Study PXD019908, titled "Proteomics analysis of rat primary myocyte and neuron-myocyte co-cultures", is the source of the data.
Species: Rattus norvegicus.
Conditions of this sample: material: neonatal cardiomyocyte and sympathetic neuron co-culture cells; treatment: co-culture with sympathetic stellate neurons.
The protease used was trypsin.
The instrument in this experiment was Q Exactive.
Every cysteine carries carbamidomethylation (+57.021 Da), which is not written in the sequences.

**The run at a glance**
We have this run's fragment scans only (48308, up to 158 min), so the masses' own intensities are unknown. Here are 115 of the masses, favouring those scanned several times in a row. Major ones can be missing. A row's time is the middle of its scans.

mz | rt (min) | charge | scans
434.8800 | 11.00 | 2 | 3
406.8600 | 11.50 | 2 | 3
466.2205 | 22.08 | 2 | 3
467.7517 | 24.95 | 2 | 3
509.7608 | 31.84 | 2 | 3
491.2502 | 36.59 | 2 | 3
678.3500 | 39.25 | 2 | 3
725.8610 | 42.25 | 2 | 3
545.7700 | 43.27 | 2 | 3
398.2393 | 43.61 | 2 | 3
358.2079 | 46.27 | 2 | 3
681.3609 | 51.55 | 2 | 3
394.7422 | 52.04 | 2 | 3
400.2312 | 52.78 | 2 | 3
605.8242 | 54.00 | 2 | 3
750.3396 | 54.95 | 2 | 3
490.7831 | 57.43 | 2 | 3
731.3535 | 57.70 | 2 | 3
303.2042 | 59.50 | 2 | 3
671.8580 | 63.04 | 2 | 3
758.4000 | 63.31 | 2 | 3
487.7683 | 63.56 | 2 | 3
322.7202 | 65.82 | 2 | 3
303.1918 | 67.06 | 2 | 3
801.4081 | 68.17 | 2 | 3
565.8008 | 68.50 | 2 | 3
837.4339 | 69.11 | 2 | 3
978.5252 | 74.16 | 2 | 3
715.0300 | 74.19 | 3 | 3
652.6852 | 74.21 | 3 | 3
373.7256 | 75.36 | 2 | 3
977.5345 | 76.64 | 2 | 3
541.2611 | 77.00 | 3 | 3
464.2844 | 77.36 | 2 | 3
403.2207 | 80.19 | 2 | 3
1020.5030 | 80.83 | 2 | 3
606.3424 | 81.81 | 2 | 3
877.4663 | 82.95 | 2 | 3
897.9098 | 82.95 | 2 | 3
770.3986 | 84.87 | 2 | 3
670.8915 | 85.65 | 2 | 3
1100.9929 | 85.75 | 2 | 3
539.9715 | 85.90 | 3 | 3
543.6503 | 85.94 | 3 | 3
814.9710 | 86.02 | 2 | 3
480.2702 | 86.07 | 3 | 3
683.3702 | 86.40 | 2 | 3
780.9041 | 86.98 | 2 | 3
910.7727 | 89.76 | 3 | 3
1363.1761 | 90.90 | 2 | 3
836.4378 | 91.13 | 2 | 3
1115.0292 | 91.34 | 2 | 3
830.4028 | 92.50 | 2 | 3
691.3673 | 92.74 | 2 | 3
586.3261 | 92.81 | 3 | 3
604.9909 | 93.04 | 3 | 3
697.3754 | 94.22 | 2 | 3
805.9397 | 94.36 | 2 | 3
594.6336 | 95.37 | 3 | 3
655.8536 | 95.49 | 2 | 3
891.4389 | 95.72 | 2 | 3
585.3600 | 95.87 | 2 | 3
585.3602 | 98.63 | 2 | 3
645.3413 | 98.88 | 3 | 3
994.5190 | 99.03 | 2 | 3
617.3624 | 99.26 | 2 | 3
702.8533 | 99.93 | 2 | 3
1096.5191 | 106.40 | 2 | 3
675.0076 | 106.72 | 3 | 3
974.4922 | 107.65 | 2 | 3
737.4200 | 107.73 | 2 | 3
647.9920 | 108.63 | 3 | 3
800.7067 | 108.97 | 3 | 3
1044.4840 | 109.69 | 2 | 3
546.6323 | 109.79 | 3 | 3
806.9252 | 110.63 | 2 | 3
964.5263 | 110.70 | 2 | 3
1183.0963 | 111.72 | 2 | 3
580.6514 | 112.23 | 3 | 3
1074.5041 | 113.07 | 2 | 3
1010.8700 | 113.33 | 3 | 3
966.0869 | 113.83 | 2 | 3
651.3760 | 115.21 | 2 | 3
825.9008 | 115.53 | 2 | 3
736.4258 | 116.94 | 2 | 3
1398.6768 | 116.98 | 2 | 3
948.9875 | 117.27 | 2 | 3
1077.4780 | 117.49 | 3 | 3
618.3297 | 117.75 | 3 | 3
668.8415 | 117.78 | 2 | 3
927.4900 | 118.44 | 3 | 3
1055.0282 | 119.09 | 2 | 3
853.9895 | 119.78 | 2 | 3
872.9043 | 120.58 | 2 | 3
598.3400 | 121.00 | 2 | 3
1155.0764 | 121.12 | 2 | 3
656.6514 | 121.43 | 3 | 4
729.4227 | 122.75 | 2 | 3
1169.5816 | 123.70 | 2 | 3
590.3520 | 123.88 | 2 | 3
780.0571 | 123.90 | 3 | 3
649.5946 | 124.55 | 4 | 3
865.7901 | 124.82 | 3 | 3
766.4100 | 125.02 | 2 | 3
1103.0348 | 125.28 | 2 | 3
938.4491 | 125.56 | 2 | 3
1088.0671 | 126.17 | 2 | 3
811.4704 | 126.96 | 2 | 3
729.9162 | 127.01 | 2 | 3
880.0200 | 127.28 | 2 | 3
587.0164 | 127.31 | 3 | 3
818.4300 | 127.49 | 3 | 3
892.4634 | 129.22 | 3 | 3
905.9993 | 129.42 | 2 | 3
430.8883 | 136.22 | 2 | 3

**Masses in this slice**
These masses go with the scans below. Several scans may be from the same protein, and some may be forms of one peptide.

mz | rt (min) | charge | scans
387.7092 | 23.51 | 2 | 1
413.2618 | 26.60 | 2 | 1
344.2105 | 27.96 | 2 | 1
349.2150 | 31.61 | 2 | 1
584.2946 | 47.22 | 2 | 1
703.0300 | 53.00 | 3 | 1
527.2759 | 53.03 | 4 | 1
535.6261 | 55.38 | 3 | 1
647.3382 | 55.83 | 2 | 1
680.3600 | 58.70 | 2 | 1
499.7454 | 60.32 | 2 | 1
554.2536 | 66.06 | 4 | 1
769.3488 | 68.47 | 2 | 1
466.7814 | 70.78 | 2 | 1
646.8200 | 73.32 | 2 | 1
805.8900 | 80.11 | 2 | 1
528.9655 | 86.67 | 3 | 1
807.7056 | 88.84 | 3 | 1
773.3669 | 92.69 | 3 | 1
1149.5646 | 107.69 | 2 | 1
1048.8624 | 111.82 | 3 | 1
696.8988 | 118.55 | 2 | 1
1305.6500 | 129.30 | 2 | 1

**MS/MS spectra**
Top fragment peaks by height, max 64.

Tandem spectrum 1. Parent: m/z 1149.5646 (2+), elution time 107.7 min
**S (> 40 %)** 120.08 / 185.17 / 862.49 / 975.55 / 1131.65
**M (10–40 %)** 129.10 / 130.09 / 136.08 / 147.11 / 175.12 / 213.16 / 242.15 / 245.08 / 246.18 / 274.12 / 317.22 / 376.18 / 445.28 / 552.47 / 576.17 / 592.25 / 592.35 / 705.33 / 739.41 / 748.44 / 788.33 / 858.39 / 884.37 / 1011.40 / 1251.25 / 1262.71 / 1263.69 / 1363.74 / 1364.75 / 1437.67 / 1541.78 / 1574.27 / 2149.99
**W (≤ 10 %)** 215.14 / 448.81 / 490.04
Peak annotations: 147.11 y1, 246.18 y2, 317.22 y3, 445.28 y4, 592.35 y5, 748.44 y7, 862.49 y9, 975.55 y10, 1131.65 y12, 1262.71 y13, 1363.74 y14, 213.16 b2, 788.33 b8, 129.10 y1-H2O, 130.09 y1-NH3, 185.17 a2, 120.08 imm. F
Top hit: IVDDCGGAFTMGVIGGGVFQAVK (99%)

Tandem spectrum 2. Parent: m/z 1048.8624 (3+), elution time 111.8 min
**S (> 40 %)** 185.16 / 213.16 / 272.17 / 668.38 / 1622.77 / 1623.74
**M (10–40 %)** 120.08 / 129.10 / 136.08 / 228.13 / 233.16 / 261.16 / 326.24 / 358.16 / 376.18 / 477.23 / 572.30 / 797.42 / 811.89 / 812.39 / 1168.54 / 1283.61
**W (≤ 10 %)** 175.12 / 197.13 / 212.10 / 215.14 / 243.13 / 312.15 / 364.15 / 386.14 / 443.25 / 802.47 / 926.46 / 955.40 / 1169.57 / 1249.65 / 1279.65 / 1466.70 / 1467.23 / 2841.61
Peak annotations: 175.12 y1, 272.17 y2, 668.38 y6, 797.42 y7, 926.46 y8, 1168.54 y10, 1283.61 y11, 1622.77 y14, 811.89 y14 2+, 1466.70 y25 2+, 213.16 b2, 326.24 b3, 802.47 b7, 185.16 a2, 197.13 int. VP, 212.10 int. PN, 215.14 int. TL, 233.16 int. LF-CO, 243.13 int. LE, 261.16 int. LF, 364.15 int. FDT, 376.18 int. LFD, 443.25 int. DTLL, 477.23 int. LFDT, 120.08 imm. F, 136.08 imm. Y, 812.39 y14 2+ isotope
Top hit: IVLFDTLLEEYSVPNKDNQEEPGLEPR (90%)

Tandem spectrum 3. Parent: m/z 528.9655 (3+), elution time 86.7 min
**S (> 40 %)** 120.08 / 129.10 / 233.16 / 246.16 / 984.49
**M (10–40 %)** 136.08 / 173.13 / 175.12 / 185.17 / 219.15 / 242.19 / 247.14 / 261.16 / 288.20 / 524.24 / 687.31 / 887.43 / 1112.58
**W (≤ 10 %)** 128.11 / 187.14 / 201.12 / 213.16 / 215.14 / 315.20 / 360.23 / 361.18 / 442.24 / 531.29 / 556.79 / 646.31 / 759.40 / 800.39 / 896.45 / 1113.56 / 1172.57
Peak annotations: 175.12 y1, 246.16 y2, 361.18 y3, 524.24 y4, 687.31 y5, 800.39 y6, 887.43 y7, 984.49 y8, 1112.58 y9, 556.79 y9 2+, 442.24 y11 3+, 261.16 b2, 360.23 b3, 233.16 a2, 173.13 int. SL-CO, 185.17 int. VI-CO, 201.12 int. SL, 213.16 int. VI, 219.15 int. FV-CO, 242.19 int. IK, 247.14 int. FV, 120.08 imm. F, 136.08 imm. Y
Top hit: LFVIKPSLYYDAR (99%)

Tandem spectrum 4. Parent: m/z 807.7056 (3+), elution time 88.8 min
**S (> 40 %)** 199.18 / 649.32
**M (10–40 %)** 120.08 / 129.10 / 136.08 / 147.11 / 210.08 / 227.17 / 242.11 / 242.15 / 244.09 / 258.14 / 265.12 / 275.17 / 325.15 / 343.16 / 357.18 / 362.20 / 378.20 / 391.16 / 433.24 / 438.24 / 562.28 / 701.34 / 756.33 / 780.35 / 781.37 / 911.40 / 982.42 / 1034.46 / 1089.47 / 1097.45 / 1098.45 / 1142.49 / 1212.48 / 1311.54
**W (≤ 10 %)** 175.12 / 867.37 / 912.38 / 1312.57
Peak annotations: 147.11 y1, 275.17 y2, 362.20 y3, 433.24 y4, 562.28 y5, 649.32 y6, 780.35 y7, 911.40 y8, 982.42 y9, 1097.45 y10, 1212.48 y11, 1311.54 y12, 227.17 b2, 129.10 y1-H2O, 258.14 y2-NH3, 1089.47 y19-NH3 2+, 199.18 a2, 242.15 int. LQ, 244.09 int. QD, 343.16 int. QVD, 391.16 int. QDF, 120.08 imm. F
Top hit: ILQDFVEHQVDDAMMSEASQK (99%)

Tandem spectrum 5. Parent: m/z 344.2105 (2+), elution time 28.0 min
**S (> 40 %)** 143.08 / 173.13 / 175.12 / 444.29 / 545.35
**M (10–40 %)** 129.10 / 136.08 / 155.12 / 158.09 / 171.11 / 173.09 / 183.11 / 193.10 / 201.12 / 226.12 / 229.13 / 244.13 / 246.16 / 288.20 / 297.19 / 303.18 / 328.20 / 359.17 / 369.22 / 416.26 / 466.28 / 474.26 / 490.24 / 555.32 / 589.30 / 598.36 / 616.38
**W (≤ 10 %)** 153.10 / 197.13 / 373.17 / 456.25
Peak annotations: 175.12 y1, 246.16 y2, 444.29 y4, 545.35 y5, 616.38 y6, 143.08 b2, 244.13 b3, 158.09 y1-NH3, 229.13 y2-NH3, 328.20 y3-NH3, 598.36 y6-H2O, 226.12 b3-H2O, 171.11 int. VA, 173.09 int. AT, 173.13 int. TV-CO, 183.11 int. TV-H2O, 201.12 int. TV
Top hit: AATVVAR (98%)

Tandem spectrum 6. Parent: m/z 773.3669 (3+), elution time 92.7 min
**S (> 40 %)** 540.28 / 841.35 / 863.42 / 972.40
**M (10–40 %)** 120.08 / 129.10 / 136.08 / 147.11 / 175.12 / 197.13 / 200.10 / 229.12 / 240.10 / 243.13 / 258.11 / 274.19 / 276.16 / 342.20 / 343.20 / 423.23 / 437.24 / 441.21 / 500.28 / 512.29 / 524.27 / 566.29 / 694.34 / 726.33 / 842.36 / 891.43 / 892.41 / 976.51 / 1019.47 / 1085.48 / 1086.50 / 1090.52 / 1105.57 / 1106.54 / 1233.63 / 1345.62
Peak annotations: 147.11 y1, 276.16 y2, 423.23 y3, 524.27 y4, 726.33 y6, 841.35 y7, 972.40 y8, 1085.48 y9, 441.21 b4, 540.28 b5, 863.42 b8, 976.51 b9, 1105.57 b10, 1233.63 b11, 1086.50 b19 2+, 129.10 y1-H2O, 512.29 a5, 197.13 int. VP, 240.10 int. EQ-H2O, 258.11 int. EQ, 437.24 int. PPEL, 566.29 int. PPELE, 694.34 int. PPELEQ, 120.08 imm. F
Top hit: TTTHVPPELEQIMDSDTFEK (99%)

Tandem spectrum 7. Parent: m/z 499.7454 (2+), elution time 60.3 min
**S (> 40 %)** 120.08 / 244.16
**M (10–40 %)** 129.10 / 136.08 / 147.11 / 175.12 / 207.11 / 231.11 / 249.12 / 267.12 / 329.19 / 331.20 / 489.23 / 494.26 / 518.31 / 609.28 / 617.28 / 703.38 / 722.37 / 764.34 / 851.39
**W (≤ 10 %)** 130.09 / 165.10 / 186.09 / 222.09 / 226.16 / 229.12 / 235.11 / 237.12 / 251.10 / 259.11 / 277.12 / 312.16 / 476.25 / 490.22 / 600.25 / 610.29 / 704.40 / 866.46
Peak annotations: 147.11 y1, 244.16 y2, 331.20 y3, 494.26 y4, 609.28 y5, 722.37 y6, 277.12 b2, 129.10 y1-H2O, 130.09 y1-NH3, 226.16 y2-H2O, 476.25 y4-H2O, 259.11 b2-H2O, 249.12 a2, 229.12 int. ID, 251.10 int. YS, 120.08 imm. F, 136.08 imm. Y
Top hit: EFIDYSPK (99%)

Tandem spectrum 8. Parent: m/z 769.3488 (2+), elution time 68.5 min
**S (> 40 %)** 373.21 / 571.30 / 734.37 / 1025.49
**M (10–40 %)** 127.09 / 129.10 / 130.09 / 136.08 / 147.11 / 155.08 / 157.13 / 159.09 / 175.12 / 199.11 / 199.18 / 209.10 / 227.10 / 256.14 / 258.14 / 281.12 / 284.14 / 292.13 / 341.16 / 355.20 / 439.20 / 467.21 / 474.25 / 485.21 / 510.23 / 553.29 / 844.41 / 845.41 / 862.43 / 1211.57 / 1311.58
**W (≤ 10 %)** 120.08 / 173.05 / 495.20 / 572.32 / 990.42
Peak annotations: 147.11 y1, 373.21 y3, 474.25 y4, 571.30 y5, 734.37 y6, 862.43 y7, 1025.49 y8, 1211.57 y9, 173.05 b2, 129.10 y1-H2O, 130.09 y1-NH3, 258.14 y2-H2O, 355.20 y3-H2O, 553.29 y5-H2O, 844.41 y7-H2O, 845.41 y7-NH3, 495.20 b5-H2O, 127.09 int. GP-CO, 155.08 int. GP, 199.11 int. PT, 227.10 int. PE, 256.14 int. PW-CO, 284.14 int. PW, 292.13 int. YQ, 341.16 int. GPW, 136.08 imm. Y, 159.09 imm. W
Top hit: GDGPWYQYPTPEK (99%)

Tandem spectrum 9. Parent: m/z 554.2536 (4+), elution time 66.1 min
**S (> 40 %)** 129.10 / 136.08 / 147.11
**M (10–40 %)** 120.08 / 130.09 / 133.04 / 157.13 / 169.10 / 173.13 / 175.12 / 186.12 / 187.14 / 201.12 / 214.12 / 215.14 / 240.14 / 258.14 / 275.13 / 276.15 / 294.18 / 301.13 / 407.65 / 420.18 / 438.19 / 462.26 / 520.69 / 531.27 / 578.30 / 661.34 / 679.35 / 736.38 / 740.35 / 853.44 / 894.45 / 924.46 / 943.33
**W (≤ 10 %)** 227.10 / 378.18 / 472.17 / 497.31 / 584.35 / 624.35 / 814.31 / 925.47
Peak annotations: 147.11 y1, 276.15 y2, 462.26 y4, 740.35 y6, 853.44 y7, 924.46 y8, 531.27 y9 2+, 301.13 b2, 438.19 b3, 814.31 b6, 407.65 b6 2+, 943.33 b7, 472.17 b7 2+, 520.69 b8 2+, 129.10 y1-H2O, 130.09 y1-NH3, 258.14 y2-H2O, 420.18 b3-H2O, 227.10 int. EP, 275.13 int. HH, 133.04 imm. C(cam), 136.08 imm. Y
Top hit: YHHCTDEPLHAIYDSVEK (99%)

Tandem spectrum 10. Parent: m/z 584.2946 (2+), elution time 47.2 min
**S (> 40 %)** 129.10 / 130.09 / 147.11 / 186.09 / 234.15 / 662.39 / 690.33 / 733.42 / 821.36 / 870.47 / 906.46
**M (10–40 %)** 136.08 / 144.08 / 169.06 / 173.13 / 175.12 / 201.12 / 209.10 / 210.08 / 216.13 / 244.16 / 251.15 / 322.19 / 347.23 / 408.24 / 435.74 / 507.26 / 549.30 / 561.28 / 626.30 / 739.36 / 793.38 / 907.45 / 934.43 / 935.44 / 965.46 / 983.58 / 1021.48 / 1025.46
Peak annotations: 147.11 y1, 234.15 y2, 347.23 y3, 561.28 b4, 690.33 b5, 821.36 b6, 934.43 b7, 1021.48 b8, 129.10 y1-H2O, 130.09 y1-NH3, 216.13 y2-H2O
Top hit: RFEQEMLSK (99%)

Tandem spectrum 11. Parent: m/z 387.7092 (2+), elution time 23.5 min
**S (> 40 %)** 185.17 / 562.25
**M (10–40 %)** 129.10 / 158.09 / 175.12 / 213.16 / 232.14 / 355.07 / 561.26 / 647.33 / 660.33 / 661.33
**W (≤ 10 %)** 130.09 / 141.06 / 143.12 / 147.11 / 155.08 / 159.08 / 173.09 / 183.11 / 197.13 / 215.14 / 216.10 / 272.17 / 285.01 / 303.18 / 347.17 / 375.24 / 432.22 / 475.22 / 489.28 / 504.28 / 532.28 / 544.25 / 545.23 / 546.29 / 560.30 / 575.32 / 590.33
Peak annotations: 175.12 y1, 232.14 y2, 347.17 y3, 475.22 y4, 562.25 y5, 661.33 y6, 213.16 b2, 158.09 y1-NH3, 544.25 y5-H2O, 545.23 y5-NH3, 185.17 a2, 216.10 int. SQ
Top hit: LVSQDGR (99%)

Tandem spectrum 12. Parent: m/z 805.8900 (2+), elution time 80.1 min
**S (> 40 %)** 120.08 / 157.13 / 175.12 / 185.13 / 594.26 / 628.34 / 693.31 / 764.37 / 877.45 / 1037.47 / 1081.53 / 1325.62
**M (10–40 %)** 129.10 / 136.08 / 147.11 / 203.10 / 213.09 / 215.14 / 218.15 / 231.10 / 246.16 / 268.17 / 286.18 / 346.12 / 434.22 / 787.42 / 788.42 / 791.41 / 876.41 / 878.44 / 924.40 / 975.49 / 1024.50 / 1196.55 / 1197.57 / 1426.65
Peak annotations: 147.11 y1, 218.15 y2, 434.22 y4, 594.26 y5, 693.31 y6, 764.37 y7, 877.45 y8, 1024.50 y9, 1081.53 y10, 1196.55 y11, 1325.62 y12, 1426.65 y13, 185.13 b2, 286.18 b3, 129.10 y1-H2O, 268.17 b3-H2O, 157.13 a2, 203.10 int. TE-CO, 213.09 int. TE-H2O, 215.14 int. LT, 231.10 int. TE, 346.12 int. TED, 120.08 imm. F
Top hit: ALTEDGFLAVCSEAK (99%)

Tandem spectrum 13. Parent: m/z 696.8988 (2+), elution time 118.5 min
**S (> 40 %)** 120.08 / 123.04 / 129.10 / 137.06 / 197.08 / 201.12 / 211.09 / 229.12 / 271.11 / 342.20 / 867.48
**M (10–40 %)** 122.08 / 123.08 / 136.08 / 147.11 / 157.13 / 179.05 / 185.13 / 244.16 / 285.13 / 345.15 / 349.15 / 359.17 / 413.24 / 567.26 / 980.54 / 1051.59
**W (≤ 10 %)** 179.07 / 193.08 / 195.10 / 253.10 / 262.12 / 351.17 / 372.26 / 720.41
Peak annotations: 147.11 y1, 244.16 y2, 372.26 y3, 720.41 y6, 867.48 y7, 980.54 y8, 1051.59 y9, 229.12 b2, 342.20 b3, 413.24 b4, 129.10 y1-H2O, 201.12 a2, 157.13 int. LA-CO, 185.13 int. LA, 349.15 int. FNS, 120.08 imm. F
Top hit: DLLALFNSFKPK (99%)

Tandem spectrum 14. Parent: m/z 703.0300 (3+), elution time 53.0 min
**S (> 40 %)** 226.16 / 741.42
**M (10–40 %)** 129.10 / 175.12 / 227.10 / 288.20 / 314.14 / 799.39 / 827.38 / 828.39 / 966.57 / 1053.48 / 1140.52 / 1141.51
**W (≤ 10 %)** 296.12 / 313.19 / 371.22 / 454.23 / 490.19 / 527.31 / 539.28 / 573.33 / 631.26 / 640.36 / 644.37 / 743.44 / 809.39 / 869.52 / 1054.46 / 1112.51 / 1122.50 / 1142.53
Peak annotations: 175.12 y1, 288.20 y2, 573.33 y5, 644.37 y6, 741.42 y7, 371.22 y7 2+, 869.52 y8, 966.57 y9, 527.31 y10 2+, 640.36 y12 2+, 631.26 b5, 827.38 b7, 1053.48 b9, 1140.52 b10, 809.39 b7-H2O, 1122.50 b10-H2O, 799.39 a7, 226.16 int. PK, 227.10 int. EP, 296.12 int. PES-H2O, 313.19 int. SPK, 314.14 int. PES, 454.23 int. PAGVE, 539.28 int. PESPK
Top hit: EESREPVPESPKPAGVEIR selected as M+1 (99%)

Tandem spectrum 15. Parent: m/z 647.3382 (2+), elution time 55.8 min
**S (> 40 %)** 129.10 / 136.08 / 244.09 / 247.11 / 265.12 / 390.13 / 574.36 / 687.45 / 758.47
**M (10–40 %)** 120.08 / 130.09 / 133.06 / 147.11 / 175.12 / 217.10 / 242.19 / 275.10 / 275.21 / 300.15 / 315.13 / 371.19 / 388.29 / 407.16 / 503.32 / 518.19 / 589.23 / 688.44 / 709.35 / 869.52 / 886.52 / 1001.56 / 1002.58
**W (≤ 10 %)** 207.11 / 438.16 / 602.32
Peak annotations: 147.11 y1, 275.21 y2, 388.29 y3, 503.32 y4, 574.36 y5, 687.45 y6, 758.47 y7, 886.52 y8, 1001.56 y9, 129.10 y1-H2O, 130.09 y1-NH3, 869.52 y8-NH3, 275.10 b2-H2O, 390.13 b3-H2O, 518.19 b4-H2O, 589.23 b5-H2O, 265.12 a2, 242.19 int. LK, 244.09 int. DQ, 300.15 int. LAD, 315.13 int. DQA, 371.19 int. ALAD, 407.16 int. YDQ, 136.08 imm. Y
Top hit: EYDQALADLKK (99%)

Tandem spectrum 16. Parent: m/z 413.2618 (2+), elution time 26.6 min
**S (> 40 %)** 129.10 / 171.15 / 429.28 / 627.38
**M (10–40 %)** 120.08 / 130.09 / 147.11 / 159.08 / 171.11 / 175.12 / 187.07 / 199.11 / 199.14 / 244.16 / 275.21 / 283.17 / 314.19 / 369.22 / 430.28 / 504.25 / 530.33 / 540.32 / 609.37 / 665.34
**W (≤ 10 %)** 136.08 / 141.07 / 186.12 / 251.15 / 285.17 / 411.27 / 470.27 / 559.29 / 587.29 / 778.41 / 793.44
Peak annotations: 147.11 y1, 275.21 y2, 429.28 y4, 530.33 y5, 627.38 y6, 314.19 y6 2+, 199.14 b2, 129.10 y1-H2O, 130.09 y1-NH3, 411.27 y4-H2O, 609.37 y6-H2O, 171.15 a2, 171.11 int. PT-CO, 186.12 int. GK, 199.11 int. PT, 283.17 int. PGK
Top hit: VVPTPGKK (99%)

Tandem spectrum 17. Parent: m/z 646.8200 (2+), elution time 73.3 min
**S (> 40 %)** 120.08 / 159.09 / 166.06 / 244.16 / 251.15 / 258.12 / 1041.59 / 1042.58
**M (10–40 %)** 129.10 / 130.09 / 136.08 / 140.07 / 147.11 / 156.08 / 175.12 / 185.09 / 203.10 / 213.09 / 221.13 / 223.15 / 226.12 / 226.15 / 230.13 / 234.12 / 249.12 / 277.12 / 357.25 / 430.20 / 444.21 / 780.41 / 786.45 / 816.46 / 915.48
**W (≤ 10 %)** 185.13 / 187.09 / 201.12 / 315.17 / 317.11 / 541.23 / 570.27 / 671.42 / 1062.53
Peak annotations: 147.11 y1, 244.16 y2, 357.25 y3, 671.42 y6, 786.45 y7, 915.48 y8, 1062.53 y9, 129.10 y1-H2O, 130.09 y1-NH3, 226.15 y2-H2O, 213.09 b2-H2O, 203.10 a2, 317.11 int. DSN, 430.20 int. DSNL, 120.08 imm. F
Top hit: ETFEDSNLLPK (99%)

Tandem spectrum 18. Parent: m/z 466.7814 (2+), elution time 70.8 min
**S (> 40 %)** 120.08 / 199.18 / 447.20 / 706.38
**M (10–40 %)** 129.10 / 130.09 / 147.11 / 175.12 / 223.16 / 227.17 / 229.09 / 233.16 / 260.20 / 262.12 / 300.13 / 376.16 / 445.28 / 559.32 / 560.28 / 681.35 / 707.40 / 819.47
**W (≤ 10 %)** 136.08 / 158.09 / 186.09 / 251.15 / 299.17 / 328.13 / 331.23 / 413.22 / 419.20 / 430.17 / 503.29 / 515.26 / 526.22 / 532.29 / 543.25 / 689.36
Peak annotations: 147.11 y1, 260.20 y2, 331.23 y3, 445.28 y4, 559.32 y5, 706.38 y6, 819.47 y7, 227.17 b2, 129.10 y1-H2O, 130.09 y1-NH3, 689.36 y6-NH3, 199.18 a2, 158.09 int. NA-CO, 186.09 int. NA, 229.09 int. NN, 262.12 int. FN, 299.17 int. NAI, 300.13 int. NNA, 376.16 int. FNN, 447.20 int. FNNA, 120.08 imm. F
Top hit: ILFNNAIK (99%)

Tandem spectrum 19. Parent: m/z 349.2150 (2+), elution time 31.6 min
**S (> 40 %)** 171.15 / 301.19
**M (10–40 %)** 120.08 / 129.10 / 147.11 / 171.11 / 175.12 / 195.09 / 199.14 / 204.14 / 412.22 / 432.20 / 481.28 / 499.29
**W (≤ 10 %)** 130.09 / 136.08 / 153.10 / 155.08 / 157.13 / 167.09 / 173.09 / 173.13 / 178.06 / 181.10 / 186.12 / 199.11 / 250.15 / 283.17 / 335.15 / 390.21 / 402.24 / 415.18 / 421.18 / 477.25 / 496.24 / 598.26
Relative to scan 16, the neutral mass is about 128.09 Da lighter. Recurring here: scan 16's b2 and y1. Moved by the same mass, divided by the ion's charge: that scan's y4 to 301.19 (y3 here), y5 to 402.24 (y4 here), y6 to 499.29 (y5 here), y6 2+ to 250.15 (y5 2+ here).
Peak annotations: 147.11 y1, 204.14 y2, 301.19 y3, 402.24 y4, 499.29 y5, 250.15 y5 2+, 199.14 b2, 129.10 y1-H2O, 130.09 y1-NH3, 186.12 y2-H2O, 481.28 y5-H2O, 171.15 a2, 155.08 int. PG, 171.11 int. PT-CO, 181.10 int. PT-H2O, 199.11 int. PT
Top hit: VVPTPGK (99%)

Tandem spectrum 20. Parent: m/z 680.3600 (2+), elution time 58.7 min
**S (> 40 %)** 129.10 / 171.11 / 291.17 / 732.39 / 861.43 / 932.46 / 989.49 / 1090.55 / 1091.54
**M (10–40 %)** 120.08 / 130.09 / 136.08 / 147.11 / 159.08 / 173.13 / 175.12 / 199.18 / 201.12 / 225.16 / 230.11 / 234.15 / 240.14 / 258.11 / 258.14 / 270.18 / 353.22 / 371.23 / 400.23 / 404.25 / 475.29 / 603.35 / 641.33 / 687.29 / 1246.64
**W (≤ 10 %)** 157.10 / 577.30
Peak annotations: 147.11 y1, 234.15 y2, 291.17 y3, 404.25 y4, 475.29 y5, 603.35 y6, 732.39 y7, 861.43 y8, 932.46 y9, 989.49 y10, 1090.55 y11, 1246.64 y13, 171.11 b2, 270.18 b3, 371.23 b4, 129.10 y1-H2O, 130.09 y1-NH3, 353.22 b4-H2O, 157.10 int. GV, 159.08 int. TG, 173.13 int. VT-CO, 201.12 int. VT, 230.11 int. TGA, 240.14 int. GVT-H2O, 258.11 int. EQ, 258.14 int. GVT
Top hit: LGVTGAEEQALGSK (99%)

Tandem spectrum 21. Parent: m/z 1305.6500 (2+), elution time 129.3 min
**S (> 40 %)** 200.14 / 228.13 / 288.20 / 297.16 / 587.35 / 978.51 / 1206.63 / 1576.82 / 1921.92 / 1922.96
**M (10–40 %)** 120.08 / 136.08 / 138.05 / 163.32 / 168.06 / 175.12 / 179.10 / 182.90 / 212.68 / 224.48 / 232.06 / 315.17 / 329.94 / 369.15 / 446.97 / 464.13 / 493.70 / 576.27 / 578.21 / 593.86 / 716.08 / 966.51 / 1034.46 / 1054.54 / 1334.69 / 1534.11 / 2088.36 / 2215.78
Peak annotations: 175.12 y1, 288.20 y2, 587.35 y5, 978.51 y8, 1334.69 y11, 1576.82 y13, 1921.92 y16, 228.13 b2, 315.17 b3, 576.27 b5, 1034.46 b9, 297.16 b3-H2O, 200.14 a2, 120.08 imm. F
Top hit: NLSFNITEDELKEVFEDAVEIR (90%)

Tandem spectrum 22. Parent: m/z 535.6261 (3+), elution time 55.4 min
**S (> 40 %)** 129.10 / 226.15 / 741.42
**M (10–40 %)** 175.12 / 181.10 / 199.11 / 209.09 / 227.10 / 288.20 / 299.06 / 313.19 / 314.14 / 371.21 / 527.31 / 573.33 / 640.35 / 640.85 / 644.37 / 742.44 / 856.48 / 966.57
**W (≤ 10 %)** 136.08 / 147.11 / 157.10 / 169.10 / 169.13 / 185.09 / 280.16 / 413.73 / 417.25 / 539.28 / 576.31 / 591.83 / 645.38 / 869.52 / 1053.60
Peak annotations: 175.12 y1, 288.20 y2, 417.25 y3, 573.33 y5, 644.37 y6, 741.42 y7, 371.21 y7 2+, 869.52 y8, 966.57 y9, 1053.60 y10, 527.31 y10 2+, 591.83 y11 2+, 640.35 y12 2+, 227.10 b2, 209.09 b2-H2O, 199.11 a2, 129.10 int. GV-CO, 157.10 int. GV, 169.10 int. PA, 185.09 int. SP, 226.15 int. PK, 313.19 int. SPK, 314.14 int. PES, 539.28 int. PESPK
Top hit: EPVPESPKPAGVEIR (99%)

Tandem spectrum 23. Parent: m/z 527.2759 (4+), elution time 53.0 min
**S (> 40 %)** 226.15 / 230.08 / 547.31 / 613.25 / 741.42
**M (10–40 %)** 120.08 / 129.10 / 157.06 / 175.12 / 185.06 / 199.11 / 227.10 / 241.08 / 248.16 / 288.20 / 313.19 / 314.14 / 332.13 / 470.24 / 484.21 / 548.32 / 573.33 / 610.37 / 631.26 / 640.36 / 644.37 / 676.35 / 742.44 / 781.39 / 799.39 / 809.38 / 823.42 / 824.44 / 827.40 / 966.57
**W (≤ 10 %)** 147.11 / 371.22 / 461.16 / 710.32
Against scan 22, the neutral mass is about 501.22 Da heavier. Recurring here: scan 22's y1, y2, y5, y6, y7, y7 2+, y9 and y12 2+.
Peak annotations: 175.12 y1, 288.20 y2, 573.33 y5, 644.37 y6, 741.42 y7, 371.22 y7 2+, 966.57 y9, 640.36 y12 2+, 631.26 b5, 827.40 b7, 241.08 b2-H2O, 484.21 b4-H2O, 613.25 b5-H2O, 710.32 b6-H2O, 809.38 b7-H2O, 799.39 a7, 199.11 int. EP-CO, 226.15 int. PK, 227.10 int. EP, 313.19 int. SPK
Top hit: EESREPVPESPKPAGVEIR (90%)

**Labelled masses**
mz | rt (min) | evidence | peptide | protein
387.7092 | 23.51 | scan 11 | LVSQDGR | Ncl
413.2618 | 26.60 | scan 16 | VVPTPGKK | Ncl
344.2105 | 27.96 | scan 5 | AATVVAR | Prkar1a (or a close relative)
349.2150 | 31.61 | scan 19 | VVPTPGK | Ncl
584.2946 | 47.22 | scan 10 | RFEQEMLSK | Slk
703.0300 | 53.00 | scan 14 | EESREPVPESPKPAGVEIR selected as M+1 | Dpysl3 (or a close relative)
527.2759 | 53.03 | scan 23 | EESREPVPESPKPAGVEIR | Dpysl3 (or a close relative)
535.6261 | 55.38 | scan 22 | EPVPESPKPAGVEIR | Dpysl3 (or a close relative)
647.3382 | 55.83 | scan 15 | EYDQALADLKK | Ppid
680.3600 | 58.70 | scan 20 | LGVTGAEEQALGSK | Slk
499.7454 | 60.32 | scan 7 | EFIDYSPK | Ndufb5
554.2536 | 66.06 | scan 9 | YHHCTDEPLHAIYDSVEK | Asns
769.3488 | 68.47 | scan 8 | GDGPWYQYPTPEK | Ndufb5
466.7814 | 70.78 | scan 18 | ILFNNAIK | Asns
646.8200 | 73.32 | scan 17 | ETFEDSNLLPK | Asns
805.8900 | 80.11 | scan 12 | ALTEDGFLAVCSEAK | Asns
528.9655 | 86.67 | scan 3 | LFVIKPSLYYDAR | Ndufb5
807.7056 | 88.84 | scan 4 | ILQDFVEHQVDDAMMSEASQK | Asns
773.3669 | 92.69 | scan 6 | TTTHVPPELEQIMDSDTFEK | Zmpste24
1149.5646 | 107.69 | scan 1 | IVDDCGGAFTMGVIGGGVFQAVK | Timm17b
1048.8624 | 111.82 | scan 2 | IVLFDTLLEEYSVPNKDNQEEPGLEPR | Zmpste24
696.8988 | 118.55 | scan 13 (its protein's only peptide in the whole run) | DLLALFNSFKPK | Esf1 (rests on one peptide)
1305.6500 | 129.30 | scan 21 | NLSFNITEDELKEVFEDAVEIR | Ncl

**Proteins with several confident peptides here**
- Scans 2 and 6: 2 peptides of CAAX prenyl protease (Zmpste24, A6IS04). These scans cover residues 47-66 and 277-303 of its 475 residues.
- Scans 3, 7 and 8: 3 peptides of NADH dehydrogenase [ubiquinone] 1 beta subcomplex subunit 5, mitochondrial (Ndufb5, D4A565). These scans cover residues 96-108 and 206-226 of its 231 residues.
- Scans 4, 9, 12, 17 and 18: 5 peptides of Asparagine synthetase [glutamine-hydrolyzing] (Asns, P49088). These scans cover residues 148-162, 204-221, 237-244, 450-460 and 484-504 of its 561 residues.
- Scans 10 and 20: 2 peptides of STE20-like serine/threonine-protein kinase (Slk, O08815). These scans cover residues 656-669 and 861-869 of its 1206 residues.
- Scans 11, 16, 19 and 21: 4 peptides of Nucleolin (Ncl, P13383). These scans cover residues 103-110 and 403-431 of its 713 residues.
- Scans 14, 22 and 23: 2 peptides of Isoform 2 of Dihydropyrimidinase-related protein 3 (Dpysl3, Q62952-2). These scans cover residues 92-110 of its 683 residues. Each could also come from a close relative.